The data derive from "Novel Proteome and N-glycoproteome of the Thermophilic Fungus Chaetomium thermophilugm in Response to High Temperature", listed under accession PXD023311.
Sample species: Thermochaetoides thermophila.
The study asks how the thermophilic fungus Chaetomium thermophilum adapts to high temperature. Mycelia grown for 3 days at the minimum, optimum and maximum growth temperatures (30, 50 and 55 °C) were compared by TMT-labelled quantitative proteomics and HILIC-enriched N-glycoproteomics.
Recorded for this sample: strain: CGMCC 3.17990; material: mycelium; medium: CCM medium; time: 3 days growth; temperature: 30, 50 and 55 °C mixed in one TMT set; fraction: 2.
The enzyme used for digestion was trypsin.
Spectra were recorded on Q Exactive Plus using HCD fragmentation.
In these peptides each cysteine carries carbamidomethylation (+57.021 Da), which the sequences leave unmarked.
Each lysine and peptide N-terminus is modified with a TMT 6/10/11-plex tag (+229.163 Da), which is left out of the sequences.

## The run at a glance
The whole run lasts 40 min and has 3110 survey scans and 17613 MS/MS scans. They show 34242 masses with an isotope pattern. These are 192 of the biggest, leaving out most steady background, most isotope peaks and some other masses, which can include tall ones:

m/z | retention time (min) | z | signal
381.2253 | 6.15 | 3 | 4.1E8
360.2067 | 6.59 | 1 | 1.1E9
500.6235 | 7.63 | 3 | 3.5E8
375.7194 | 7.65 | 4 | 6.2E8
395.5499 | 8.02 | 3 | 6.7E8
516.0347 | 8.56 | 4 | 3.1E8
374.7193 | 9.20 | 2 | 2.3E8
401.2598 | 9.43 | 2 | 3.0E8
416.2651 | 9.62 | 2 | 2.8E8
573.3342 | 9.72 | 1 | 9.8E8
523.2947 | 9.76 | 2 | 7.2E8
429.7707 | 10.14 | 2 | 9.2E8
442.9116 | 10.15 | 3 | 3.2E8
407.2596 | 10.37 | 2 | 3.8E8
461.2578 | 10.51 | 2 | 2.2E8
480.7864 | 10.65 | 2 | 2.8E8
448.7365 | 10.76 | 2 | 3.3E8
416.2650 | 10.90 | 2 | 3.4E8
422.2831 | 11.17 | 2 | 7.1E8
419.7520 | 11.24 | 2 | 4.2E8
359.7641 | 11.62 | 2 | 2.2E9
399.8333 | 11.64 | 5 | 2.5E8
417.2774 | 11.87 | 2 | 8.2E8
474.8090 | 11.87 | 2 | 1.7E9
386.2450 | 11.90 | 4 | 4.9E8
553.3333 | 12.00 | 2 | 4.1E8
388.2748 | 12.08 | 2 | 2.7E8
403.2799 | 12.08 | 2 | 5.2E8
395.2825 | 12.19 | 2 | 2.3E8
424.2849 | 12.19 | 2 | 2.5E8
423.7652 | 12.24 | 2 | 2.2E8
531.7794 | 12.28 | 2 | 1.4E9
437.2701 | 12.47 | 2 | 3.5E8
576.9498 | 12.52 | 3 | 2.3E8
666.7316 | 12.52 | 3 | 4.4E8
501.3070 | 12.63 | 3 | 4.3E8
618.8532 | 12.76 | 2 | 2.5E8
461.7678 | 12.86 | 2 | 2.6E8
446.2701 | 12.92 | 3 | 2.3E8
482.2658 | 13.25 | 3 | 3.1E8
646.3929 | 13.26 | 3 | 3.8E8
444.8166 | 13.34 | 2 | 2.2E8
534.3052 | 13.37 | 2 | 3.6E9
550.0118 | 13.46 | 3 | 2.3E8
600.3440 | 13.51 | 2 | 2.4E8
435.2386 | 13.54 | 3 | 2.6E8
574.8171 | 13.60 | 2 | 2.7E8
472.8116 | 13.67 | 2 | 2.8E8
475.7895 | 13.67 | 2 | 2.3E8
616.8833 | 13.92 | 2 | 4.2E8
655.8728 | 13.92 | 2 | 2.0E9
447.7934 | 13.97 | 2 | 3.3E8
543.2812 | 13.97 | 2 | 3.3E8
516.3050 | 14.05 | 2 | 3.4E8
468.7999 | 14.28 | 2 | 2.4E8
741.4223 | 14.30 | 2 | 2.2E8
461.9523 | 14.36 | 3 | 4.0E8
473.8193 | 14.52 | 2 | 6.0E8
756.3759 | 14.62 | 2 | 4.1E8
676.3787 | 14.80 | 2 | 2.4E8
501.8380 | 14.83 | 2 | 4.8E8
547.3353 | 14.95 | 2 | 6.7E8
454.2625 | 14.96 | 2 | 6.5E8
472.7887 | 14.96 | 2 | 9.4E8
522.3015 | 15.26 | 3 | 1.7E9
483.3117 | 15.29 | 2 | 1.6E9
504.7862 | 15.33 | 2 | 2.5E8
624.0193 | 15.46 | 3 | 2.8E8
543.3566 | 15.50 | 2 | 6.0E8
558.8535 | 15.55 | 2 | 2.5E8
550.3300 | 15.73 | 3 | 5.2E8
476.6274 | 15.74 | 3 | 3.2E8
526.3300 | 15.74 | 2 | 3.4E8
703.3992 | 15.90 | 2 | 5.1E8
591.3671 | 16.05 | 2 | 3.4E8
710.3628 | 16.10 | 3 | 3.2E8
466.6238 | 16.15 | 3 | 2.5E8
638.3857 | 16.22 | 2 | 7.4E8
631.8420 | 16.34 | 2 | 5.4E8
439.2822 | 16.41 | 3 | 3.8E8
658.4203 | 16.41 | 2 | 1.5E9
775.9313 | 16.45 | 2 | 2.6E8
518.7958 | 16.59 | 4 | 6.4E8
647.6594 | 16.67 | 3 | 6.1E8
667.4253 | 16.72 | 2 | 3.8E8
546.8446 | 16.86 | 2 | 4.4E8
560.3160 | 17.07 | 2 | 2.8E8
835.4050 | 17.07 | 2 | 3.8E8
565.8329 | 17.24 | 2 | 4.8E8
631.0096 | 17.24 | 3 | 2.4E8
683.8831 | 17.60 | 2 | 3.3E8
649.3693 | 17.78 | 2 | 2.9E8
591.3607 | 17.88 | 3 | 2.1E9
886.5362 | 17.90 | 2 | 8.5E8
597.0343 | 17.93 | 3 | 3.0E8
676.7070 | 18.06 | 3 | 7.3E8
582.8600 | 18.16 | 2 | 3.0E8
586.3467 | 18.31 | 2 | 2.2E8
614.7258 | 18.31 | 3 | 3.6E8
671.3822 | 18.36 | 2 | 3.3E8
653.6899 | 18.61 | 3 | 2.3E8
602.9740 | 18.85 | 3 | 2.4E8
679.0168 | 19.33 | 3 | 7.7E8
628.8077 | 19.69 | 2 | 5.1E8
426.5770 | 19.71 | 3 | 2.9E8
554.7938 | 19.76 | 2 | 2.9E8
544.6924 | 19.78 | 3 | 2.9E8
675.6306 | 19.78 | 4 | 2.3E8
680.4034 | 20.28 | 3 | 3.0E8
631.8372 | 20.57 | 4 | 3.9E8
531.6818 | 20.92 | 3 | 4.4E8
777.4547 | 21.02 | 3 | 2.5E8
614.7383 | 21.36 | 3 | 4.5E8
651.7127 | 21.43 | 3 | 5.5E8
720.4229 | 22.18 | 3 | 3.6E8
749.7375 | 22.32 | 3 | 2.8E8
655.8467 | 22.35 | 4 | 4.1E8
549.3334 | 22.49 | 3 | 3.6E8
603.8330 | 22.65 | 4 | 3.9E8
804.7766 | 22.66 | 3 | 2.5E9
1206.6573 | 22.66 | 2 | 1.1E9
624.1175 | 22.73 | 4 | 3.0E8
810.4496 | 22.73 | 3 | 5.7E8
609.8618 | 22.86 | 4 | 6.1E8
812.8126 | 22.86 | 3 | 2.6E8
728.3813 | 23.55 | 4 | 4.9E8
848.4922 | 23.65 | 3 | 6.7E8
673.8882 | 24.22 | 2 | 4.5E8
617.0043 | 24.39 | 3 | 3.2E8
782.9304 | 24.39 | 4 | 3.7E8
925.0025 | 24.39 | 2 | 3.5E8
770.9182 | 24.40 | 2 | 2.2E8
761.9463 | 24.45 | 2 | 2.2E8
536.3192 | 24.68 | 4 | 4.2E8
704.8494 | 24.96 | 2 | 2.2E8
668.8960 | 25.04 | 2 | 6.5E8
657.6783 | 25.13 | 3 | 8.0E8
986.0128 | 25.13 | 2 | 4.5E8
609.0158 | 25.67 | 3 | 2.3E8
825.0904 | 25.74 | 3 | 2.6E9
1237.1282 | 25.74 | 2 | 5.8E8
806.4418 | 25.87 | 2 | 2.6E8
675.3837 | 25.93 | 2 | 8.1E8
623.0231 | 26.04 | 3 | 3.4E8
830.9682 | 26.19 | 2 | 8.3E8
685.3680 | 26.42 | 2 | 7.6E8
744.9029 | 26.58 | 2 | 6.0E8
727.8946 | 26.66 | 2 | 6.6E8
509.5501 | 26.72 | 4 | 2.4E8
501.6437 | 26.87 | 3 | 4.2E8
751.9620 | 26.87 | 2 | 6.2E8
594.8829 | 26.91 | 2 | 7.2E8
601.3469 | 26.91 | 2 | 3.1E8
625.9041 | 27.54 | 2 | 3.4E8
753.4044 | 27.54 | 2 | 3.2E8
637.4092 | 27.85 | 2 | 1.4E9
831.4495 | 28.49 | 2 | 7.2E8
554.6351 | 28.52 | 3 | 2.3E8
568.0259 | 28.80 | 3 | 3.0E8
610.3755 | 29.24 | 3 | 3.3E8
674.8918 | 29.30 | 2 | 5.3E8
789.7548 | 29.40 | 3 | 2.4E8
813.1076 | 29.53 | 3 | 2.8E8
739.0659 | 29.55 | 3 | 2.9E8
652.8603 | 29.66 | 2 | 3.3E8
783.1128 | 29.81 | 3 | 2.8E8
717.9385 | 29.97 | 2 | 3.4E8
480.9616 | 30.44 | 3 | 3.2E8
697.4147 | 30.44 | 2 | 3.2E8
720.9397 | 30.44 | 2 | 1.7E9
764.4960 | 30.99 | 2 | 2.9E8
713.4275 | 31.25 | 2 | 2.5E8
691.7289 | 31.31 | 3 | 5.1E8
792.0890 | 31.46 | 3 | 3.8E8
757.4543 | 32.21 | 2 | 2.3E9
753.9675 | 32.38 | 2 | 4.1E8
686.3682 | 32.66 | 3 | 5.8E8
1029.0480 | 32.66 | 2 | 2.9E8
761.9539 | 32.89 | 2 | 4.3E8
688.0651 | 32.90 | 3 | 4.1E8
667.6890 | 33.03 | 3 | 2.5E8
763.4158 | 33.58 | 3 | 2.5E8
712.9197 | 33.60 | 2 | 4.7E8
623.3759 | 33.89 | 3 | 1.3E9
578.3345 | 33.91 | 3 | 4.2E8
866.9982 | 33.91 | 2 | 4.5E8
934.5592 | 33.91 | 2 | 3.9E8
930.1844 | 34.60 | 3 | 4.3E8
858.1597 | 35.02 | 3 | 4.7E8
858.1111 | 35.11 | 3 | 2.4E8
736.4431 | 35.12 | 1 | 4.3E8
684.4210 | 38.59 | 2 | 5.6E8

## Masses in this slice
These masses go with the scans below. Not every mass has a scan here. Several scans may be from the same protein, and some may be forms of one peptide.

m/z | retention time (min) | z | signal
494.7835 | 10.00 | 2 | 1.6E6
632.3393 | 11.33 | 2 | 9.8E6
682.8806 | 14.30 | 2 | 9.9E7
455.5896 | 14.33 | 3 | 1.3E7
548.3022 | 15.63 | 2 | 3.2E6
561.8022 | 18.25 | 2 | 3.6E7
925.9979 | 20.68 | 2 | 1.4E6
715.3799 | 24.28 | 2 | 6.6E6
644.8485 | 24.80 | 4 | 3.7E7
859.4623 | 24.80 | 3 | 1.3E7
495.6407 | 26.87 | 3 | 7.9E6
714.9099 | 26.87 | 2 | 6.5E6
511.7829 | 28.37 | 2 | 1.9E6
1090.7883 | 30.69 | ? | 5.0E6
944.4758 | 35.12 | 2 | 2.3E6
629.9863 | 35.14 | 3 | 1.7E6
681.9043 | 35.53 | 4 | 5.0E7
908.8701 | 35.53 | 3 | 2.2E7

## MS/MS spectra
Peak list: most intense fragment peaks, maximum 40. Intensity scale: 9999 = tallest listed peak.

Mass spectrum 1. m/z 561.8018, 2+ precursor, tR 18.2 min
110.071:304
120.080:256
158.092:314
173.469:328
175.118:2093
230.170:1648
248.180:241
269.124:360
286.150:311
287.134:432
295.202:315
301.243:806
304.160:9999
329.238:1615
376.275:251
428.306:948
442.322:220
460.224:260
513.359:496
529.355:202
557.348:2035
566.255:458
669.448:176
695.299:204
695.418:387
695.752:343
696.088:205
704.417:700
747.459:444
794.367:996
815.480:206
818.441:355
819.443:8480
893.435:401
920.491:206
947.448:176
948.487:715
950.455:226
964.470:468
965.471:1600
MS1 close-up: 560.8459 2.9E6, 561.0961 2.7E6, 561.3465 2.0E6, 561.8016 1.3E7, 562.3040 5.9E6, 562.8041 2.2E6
Ions assigned:
175.118 y1 +R
304.160 y2 +E
566.255 y4 +FD
695.299 y5 +E
794.367 y6 +V
329.238 b1 +V
428.306 b2 +V
557.348 b3 +E
704.417 b4 +F
819.443 b5 +D
948.487 b6 +E
158.092 y1-NH3
286.150 y2-H2O
287.134 y2-NH3
301.243 a1
529.355 a3
920.491 a6
120.080 Imm-F
230.170 tag ion
Peptide call: VVEFDER, probability 99%

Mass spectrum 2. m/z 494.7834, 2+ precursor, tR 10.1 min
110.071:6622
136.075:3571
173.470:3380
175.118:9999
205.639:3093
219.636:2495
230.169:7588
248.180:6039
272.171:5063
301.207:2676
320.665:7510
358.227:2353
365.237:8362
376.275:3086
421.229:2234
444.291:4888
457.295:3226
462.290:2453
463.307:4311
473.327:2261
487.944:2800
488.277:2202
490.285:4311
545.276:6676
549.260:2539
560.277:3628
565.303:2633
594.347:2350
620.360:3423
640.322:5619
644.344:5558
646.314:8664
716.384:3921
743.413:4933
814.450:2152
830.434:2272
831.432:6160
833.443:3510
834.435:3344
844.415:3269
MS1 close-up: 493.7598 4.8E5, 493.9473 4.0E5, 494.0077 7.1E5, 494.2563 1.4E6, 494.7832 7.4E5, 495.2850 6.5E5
Ions assigned:
175.118 y1 +R
444.291 y4 +VVA
301.207 b1 +A
545.276 b3 +ED
644.344 b4 +V
743.413 b5 +V
814.450 b6 +A
230.169 tag ion
Peptide call: AEDVVAR, probability 95%

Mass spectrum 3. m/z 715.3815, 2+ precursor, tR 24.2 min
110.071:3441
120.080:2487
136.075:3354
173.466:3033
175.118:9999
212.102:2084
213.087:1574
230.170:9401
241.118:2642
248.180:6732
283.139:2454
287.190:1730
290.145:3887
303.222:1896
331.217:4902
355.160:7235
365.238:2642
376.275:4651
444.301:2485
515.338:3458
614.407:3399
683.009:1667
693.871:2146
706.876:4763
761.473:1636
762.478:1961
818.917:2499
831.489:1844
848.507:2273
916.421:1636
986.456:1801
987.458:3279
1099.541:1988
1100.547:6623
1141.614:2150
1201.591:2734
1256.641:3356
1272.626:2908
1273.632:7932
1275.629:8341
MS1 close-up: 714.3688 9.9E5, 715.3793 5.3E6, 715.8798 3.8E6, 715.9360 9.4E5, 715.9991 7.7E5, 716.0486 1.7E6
Ions assigned:
175.118 y1 +R
290.145 y2 +D
986.456 y8
1099.541 y9 +I
331.217 b1 +T
444.301 b2 +I
515.338 b3 +A
614.407 b4 +V
761.473 b5 +F
848.507 b6 +S
303.222 a1
120.080 Imm-F
136.075 Imm-Y
230.170 tag ion
Peptide call: TIAVFSYEDR, probability 99%

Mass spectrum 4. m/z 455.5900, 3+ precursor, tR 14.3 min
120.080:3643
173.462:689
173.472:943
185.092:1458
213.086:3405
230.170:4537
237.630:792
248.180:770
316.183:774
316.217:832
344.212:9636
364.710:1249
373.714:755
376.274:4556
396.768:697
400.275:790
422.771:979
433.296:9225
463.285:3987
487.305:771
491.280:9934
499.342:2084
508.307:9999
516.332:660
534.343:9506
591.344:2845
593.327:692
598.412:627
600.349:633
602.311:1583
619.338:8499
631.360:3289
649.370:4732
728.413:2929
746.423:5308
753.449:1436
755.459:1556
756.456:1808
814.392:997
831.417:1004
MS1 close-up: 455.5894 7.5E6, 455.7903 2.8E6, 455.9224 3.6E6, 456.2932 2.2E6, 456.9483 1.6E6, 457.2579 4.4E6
Ions assigned:
376.274 y1 +K
433.296 y2 +G
534.343 y3 +T
649.370 y4 +D
746.423 y5 +P
373.714 y5^2
344.212 b1 +N
491.280 b2 +F
619.338 b3 +Q
831.417 b5 +PD
516.332 y3-H2O
631.360 y4-H2O
316.183 y4-H2O^2
728.413 y5-H2O
364.710 y5-H2O^2
602.311 b3-NH3
814.392 b5-NH3
316.217 a1
463.285 a2
591.344 a3
185.092 internal PD-CO
213.086 internal PD
120.080 Imm-F
230.170 tag ion
Peptide call: NFQPDTGK, probability 99%

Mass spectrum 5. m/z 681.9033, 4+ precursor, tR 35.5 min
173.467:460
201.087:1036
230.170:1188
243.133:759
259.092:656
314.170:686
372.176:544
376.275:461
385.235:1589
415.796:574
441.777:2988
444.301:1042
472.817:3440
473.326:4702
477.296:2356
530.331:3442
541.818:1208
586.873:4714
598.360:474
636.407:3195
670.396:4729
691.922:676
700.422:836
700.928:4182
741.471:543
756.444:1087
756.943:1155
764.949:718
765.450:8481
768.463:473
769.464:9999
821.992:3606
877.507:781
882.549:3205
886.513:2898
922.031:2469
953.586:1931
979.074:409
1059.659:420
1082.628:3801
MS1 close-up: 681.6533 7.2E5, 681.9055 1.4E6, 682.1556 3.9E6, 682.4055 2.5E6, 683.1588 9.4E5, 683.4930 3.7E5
Ions assigned:
376.275 y1 +K
473.326 y2 +P
415.796 y3^2 +K
472.817 y4^2 +N
1059.659 y5 +D
530.331 y5^2
586.873 y6^2 +L
636.407 y7^2 +V
700.928 y8^2 +E
765.450 y9^2 +E
821.992 y10^2 +I
886.513 y11^2 +E
922.031 y12^2 +A
444.301 b2 +LT
670.396 b4 +PE
769.464 b5 +V
882.549 b6 +L
953.586 b7 +A
1082.628 b8 +E
691.922 y8-H2O^2
756.444 y9-H2O^2
756.943 y9-NH3^2
877.507 y11-H2O^2
741.471 a5
201.087 internal AE
243.133 internal EI
259.092 internal EE
314.170 internal LAE
372.176 internal EIE
700.422 internal LDNK
230.170 tag ion
Peptide call: LTPEVLAEIEEVLDNKPK, probability 99%

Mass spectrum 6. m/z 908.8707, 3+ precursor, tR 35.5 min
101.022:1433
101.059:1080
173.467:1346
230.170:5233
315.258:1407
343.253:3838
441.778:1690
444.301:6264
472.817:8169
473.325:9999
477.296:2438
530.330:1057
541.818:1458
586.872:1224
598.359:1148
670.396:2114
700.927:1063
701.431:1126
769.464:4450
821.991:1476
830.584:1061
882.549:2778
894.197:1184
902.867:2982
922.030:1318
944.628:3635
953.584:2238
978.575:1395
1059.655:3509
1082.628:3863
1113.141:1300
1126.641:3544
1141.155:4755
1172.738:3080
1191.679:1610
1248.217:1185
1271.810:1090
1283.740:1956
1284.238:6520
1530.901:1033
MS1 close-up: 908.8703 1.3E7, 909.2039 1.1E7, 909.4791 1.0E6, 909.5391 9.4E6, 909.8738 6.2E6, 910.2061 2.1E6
Same neutral mass as scan 5, in a different charge state and at about the same time. Shared peaks include that scan's y2, y4^2, y5, y5^2, y6^2, y8^2, y10^2 and y12^2.
Ions assigned:
473.325 y2 +PK
830.584 y3 +K
944.628 y4 +N
472.817 y4^2
1059.655 y5 +D
530.330 y5^2
1172.738 y6 +L
586.872 y6^2
1271.810 y7 +V
700.927 y8^2 +E
821.991 y10^2 +IE
922.030 y12^2 +AE
978.575 y13^2 +L
1141.155 y16^2 +PEV
1191.679 y17^2 +T
343.253 b1 +L
444.301 b2 +T
670.396 b4 +PE
769.464 b5 +V
882.549 b6 +L
953.584 b7 +A
1082.628 b8 +E
1126.641 b16^2
315.258 a1
902.867 parent-H2O^3
230.170 tag ion
701.431 y8^2 iso1
Peptide call: LTPEVLAEIEEVLDNKPK, probability 99%

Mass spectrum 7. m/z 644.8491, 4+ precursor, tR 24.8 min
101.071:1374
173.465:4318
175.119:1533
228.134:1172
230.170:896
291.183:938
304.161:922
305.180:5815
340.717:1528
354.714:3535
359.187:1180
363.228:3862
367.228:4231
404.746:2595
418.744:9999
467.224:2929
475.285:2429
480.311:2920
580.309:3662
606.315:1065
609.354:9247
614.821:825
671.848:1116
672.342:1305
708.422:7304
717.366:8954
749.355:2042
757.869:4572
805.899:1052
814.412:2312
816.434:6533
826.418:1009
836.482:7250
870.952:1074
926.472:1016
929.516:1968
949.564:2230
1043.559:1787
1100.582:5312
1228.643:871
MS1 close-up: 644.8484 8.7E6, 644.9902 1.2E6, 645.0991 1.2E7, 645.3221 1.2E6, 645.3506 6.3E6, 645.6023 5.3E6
Ions assigned:
175.119 y1 +R
304.161 y2 +E
467.224 y3 +Y
580.309 y4 +L
717.366 y5 +H
359.187 y5^2
816.434 y6 +V
929.516 y7 +I
1043.559 y8 +N
1100.582 y9 +G
1228.643 y10 +Q
614.821 y10^2
671.848 y11^2 +N
757.869 y13^2 +GD
814.412 y14^2 +L
870.952 y15^2 +L
367.228 b1 +H
480.311 b2 +I
609.354 b3 +E
305.180 b3^2
708.422 b4 +V
354.714 b4^2
836.482 b5 +Q
418.744 b5^2
949.564 b6 +L
475.285 b6^2
606.315 y10-NH3^2
749.355 y13-NH3^2
805.899 y14-NH3^2
926.472 y16-NH3^2
228.134 internal VQ
101.071 Imm-Q
230.170 tag ion
Peptide call: HIEVQLLGDNQGNIVHLYER, probability 99%

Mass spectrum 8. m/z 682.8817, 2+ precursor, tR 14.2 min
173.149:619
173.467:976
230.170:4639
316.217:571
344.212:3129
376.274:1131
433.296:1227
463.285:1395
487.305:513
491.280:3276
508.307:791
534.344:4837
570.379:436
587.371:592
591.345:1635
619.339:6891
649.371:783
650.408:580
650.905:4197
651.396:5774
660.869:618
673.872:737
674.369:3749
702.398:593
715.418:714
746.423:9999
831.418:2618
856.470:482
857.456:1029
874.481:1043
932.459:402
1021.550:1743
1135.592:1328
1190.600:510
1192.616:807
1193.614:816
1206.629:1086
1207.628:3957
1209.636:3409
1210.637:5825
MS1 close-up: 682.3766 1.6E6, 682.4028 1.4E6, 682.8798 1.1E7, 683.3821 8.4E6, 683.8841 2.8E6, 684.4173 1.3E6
Same neutral mass as scan 4, in a different charge state and at about the same time. Recurring here: scan 4's b2, b3, b5, y1, y2, y3, y4 and y5.
Ions assigned:
376.274 y1 +K
433.296 y2 +G
534.344 y3 +T
649.371 y4 +D
746.423 y5 +P
874.481 y6 +Q
1021.550 y7 +F
344.212 b1 +N
491.280 b2 +F
619.339 b3 +Q
831.418 b5 +PD
932.459 b6 +T
856.470 y6-H2O
857.456 y6-NH3
316.217 a1
463.285 a2
591.345 a3
673.872 parent-H2O^2
674.369 parent-NH3^2
230.170 tag ion
Peptide call: NFQPDTGK, probability 99%

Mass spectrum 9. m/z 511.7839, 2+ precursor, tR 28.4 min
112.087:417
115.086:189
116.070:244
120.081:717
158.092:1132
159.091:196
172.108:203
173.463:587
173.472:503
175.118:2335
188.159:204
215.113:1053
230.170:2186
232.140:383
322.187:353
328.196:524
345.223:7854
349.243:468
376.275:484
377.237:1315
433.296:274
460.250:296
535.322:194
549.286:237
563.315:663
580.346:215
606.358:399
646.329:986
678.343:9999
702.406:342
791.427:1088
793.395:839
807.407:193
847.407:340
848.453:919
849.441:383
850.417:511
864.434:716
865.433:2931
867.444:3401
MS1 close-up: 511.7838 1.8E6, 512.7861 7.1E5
Ions assigned: none made
Peptide call: no reliable match

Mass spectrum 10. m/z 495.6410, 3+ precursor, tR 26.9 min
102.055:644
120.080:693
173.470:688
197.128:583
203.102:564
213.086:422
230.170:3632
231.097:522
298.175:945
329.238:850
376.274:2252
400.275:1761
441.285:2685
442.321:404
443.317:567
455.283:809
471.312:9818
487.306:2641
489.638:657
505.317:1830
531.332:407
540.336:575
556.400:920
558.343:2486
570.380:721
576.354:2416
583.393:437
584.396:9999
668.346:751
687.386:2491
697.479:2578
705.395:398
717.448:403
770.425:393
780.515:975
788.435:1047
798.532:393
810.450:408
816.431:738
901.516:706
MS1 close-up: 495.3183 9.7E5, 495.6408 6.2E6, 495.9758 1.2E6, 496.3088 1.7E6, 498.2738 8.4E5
Ions assigned:
376.274 y1 +K
788.435 y5
901.516 y6 +L
471.312 b2 +QI
584.396 b3 +I
697.479 b4 +L
770.425 y5-H2O
443.317 a2
556.400 a3
489.638 parent-H2O^3
102.055 Imm-E
230.170 tag ion
Peptide call: QIILEEGPK, probability 90%

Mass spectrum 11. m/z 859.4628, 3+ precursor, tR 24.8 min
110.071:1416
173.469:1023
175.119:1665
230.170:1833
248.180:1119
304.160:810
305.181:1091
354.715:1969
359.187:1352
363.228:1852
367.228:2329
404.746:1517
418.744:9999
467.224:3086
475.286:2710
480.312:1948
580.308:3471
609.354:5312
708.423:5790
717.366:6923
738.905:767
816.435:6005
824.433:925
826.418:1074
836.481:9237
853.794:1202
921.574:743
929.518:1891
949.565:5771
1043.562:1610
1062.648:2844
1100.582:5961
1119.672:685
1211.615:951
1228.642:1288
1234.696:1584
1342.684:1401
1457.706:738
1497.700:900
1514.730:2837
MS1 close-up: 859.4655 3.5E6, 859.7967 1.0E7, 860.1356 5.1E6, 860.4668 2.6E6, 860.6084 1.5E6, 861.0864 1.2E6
The same neutral mass as scan 7, in a different charge state and at about the same time. Recurring here: scan 7's y4, y5, y5^2, y6, y7, y8, y9 and y10.
Ions assigned:
175.119 y1 +R
304.160 y2 +E
467.224 y3 +Y
580.308 y4 +L
717.366 y5 +H
359.187 y5^2
816.435 y6 +V
929.518 y7 +I
1043.562 y8 +N
1100.582 y9 +G
1228.642 y10 +Q
1342.684 y11 +N
1457.706 y12 +D
1514.730 y13 +G
367.228 b1 +H
480.312 b2 +I
609.354 b3 +E
305.181 b3^2
708.423 b4 +V
354.715 b4^2
836.481 b5 +Q
418.744 b5^2
949.565 b6 +L
475.286 b6^2
1062.648 b7 +L
1119.672 b8 +G
1234.696 b9 +D
738.905 b11^2 +NQ
824.433 b13^2 +GN
1211.615 y10-NH3
1497.700 y13-NH3
921.574 a6
853.794 parent-NH3^3
110.071 Imm-H
230.170 tag ion
Peptide call: HIEVQLLGDNQGNIVHLYER, probability 99%

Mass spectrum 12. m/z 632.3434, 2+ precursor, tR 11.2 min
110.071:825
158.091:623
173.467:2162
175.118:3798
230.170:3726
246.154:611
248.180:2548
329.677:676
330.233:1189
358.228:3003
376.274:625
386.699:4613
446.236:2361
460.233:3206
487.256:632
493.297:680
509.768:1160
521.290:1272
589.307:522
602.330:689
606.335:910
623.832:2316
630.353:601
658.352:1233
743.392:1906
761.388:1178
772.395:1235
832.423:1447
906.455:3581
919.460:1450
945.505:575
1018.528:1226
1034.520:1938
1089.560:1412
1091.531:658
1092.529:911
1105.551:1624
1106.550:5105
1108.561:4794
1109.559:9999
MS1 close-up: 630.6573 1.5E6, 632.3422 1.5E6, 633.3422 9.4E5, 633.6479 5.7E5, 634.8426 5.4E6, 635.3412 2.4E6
Ions assigned:
175.118 y1 +R
246.154 y2 +A
606.335 y5 +NFV
743.392 y6 +H
906.455 y7 +Y
358.228 b1 +Q
521.290 b2 +Y
658.352 b3 +H
772.395 b4 +N
386.699 b4^2
919.460 b5 +F
460.233 b5^2
1018.528 b6 +V
509.768 b6^2
1089.560 b7 +A
158.091 y1-NH3
589.307 y5-NH3
330.233 a1
493.297 a2
630.353 a3
623.832 parent-NH3^2
110.071 Imm-H
230.170 tag ion
Peptide call: QYHNFVAR, probability 99%

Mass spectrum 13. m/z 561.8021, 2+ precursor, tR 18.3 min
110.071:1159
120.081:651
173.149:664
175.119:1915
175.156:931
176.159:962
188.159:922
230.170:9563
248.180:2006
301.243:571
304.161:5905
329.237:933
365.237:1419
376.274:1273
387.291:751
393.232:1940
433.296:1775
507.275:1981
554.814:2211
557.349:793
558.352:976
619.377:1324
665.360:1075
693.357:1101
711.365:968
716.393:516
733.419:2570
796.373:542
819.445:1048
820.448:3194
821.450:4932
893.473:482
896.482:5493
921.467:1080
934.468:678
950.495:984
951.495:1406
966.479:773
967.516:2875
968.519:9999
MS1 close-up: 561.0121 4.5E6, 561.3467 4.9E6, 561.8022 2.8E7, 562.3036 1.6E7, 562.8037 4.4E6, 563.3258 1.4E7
The same precursor as scan 1 and at about the same time. The peaks in common include that scan's b1, b3, b5, y1 and y2.
Ions assigned:
175.119 y1 +R
304.161 y2 +E
329.237 b1 +V
557.349 b3 +VE
819.445 b5 +FD
301.243 a1
120.081 Imm-F
230.170 tag ion
Peptide call: VVEFDER, probability 90%

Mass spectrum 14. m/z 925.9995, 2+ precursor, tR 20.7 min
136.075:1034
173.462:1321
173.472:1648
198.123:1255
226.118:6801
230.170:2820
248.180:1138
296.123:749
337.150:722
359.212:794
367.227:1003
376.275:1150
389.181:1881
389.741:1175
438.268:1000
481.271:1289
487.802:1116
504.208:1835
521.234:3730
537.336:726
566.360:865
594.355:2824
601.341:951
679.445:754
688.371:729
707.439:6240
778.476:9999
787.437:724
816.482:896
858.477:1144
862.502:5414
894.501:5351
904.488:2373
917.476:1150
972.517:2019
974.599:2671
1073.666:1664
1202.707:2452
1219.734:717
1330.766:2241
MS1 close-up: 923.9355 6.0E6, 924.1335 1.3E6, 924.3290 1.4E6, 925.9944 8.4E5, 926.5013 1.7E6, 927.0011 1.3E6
Ions assigned:
296.123 y2 +YN
521.234 y4 +PQ
367.227 b1 +H
481.271 b2 +N
594.355 b3 +L
707.439 b4 +I
778.476 b5 +A
974.599 b7 +PV
487.802 b7^2
1073.666 b8 +V
537.336 b8^2
1202.707 b9 +E
1330.766 b10 +Q
504.208 y4-NH3
566.360 a3
679.445 a4
198.123 internal QP-CO
226.118 internal QP
389.181 internal PQY
136.075 Imm-Y
230.170 tag ion
Peptide call: HNLIAPVVEQPQYN, probability 99%

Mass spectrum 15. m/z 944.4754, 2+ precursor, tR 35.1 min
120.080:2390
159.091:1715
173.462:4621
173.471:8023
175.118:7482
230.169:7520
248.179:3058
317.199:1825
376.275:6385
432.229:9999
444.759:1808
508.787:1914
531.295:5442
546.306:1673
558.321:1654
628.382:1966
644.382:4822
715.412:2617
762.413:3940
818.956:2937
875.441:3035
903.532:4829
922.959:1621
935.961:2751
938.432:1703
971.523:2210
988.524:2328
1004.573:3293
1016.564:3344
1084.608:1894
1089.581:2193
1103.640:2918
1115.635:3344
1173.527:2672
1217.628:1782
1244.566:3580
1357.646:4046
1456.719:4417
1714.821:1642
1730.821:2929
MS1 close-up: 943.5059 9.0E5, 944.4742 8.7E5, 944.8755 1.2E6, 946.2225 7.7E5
Ions assigned:
175.118 y1 +R
1173.527 y9
1244.566 y10 +A
1357.646 y11 +I
1456.719 y12 +V
317.199 b1 +S
432.229 b2 +D
531.295 b3 +V
644.382 b4 +I
715.412 b5 +A
875.441 b6 +C
988.524 b7 +L
1089.581 b8 +T
1217.628 b9 +Q
935.961 parent-NH3^2
120.080 Imm-F
230.169 tag ion
Peptide call: SDVIACLTQYFADR, probability 99%

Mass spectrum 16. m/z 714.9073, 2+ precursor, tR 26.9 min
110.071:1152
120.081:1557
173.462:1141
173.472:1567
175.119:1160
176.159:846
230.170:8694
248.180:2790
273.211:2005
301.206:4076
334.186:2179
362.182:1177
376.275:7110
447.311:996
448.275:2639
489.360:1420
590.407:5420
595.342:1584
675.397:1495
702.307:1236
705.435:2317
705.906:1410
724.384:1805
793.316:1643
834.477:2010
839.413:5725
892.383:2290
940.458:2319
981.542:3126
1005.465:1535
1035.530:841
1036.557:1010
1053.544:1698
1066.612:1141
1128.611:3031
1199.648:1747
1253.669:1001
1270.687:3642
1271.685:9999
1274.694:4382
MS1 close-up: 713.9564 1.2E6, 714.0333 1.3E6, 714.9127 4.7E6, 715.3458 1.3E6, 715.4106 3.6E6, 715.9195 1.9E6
Ions assigned:
376.275 y1 +K
489.360 y2 +I
590.407 y3 +T
705.435 y4 +N(deam)
834.477 y5 +E
981.542 y6 +F
1128.611 y7 +F
301.206 b1 +A
448.275 b2 +F
595.342 b3 +F
724.384 b4 +E
839.413 b5 +N(deam)
940.458 b6 +T
1053.544 b7 +I
1035.530 b7-H2O
273.211 a1
705.906 parent-H2O^2
120.081 Imm-F
230.170 tag ion
Peptide call: AFFEN(deam)TIK, probability 99%

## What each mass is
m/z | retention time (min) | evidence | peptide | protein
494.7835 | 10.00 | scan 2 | AEDVVAR | Probable quinone oxidoreductase (G0S805)
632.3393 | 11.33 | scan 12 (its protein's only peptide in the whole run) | QYHNFVAR | Putative glycolipid transporter protein (G0S465) (rests on one peptide)
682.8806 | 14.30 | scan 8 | NFQPDTGK | Pyruvate carboxylase (G0SHQ5)
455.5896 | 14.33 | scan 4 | NFQPDTGK | Pyruvate carboxylase (G0SHQ5)
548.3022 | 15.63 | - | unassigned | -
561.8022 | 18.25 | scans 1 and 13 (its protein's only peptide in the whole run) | VVEFDER | SMP-30/Gluconolactonase/LRE-like region domain-containing protein (G0S5C2) (rests on one peptide)
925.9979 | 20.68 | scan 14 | HNLIAPVVEQPQYN | NADP-dependent oxidoreductase domain-containing protein (G0SI00)
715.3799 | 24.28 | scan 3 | TIAVFSYEDR | Pyruvate carboxylase (G0SHQ5)
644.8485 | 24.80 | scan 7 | HIEVQLLGDNQGNIVHLYER | Pyruvate carboxylase (G0SHQ5)
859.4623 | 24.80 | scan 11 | HIEVQLLGDNQGNIVHLYER | Pyruvate carboxylase (G0SHQ5)
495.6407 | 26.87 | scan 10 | QIILEEGPK | Pyruvate carboxylase (G0SHQ5)
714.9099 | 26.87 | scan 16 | AFFEN(deam)TIK | NADP-dependent oxidoreductase domain-containing protein (G0SI00)
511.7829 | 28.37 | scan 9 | unassigned | -
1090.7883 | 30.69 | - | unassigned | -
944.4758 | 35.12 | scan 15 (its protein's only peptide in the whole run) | SDVIACLTQYFADR | asparagine--tRNA ligase (G0S2F5) (rests on one peptide)
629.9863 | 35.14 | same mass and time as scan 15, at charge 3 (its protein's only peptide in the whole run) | SDVIACLTQYFADR | asparagine--tRNA ligase (G0S2F5) (rests on one peptide)
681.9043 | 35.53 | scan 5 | LTPEVLAEIEEVLDNKPK | NADP-dependent oxidoreductase domain-containing protein (G0SI00)
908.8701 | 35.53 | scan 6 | LTPEVLAEIEEVLDNKPK | NADP-dependent oxidoreductase domain-containing protein (G0SI00)

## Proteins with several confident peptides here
- Scans 3, 4, 7, 8, 10 and 11: 4 peptides of Pyruvate carboxylase (CTHT_0073000, G0SHQ5, Chaetomium thermophilum). These scans cover residues 64-73, 247-266, 389-396 and 555-563 of its 1192 residues.
- Scans 5, 6, 14 and 16: 3 peptides of NADP-dependent oxidoreductase domain-containing protein (CTHT_0073980, G0SI00, Chaetomium thermophilum). These scans cover residues 187-200, 252-259 and 327-344 of its 353 residues.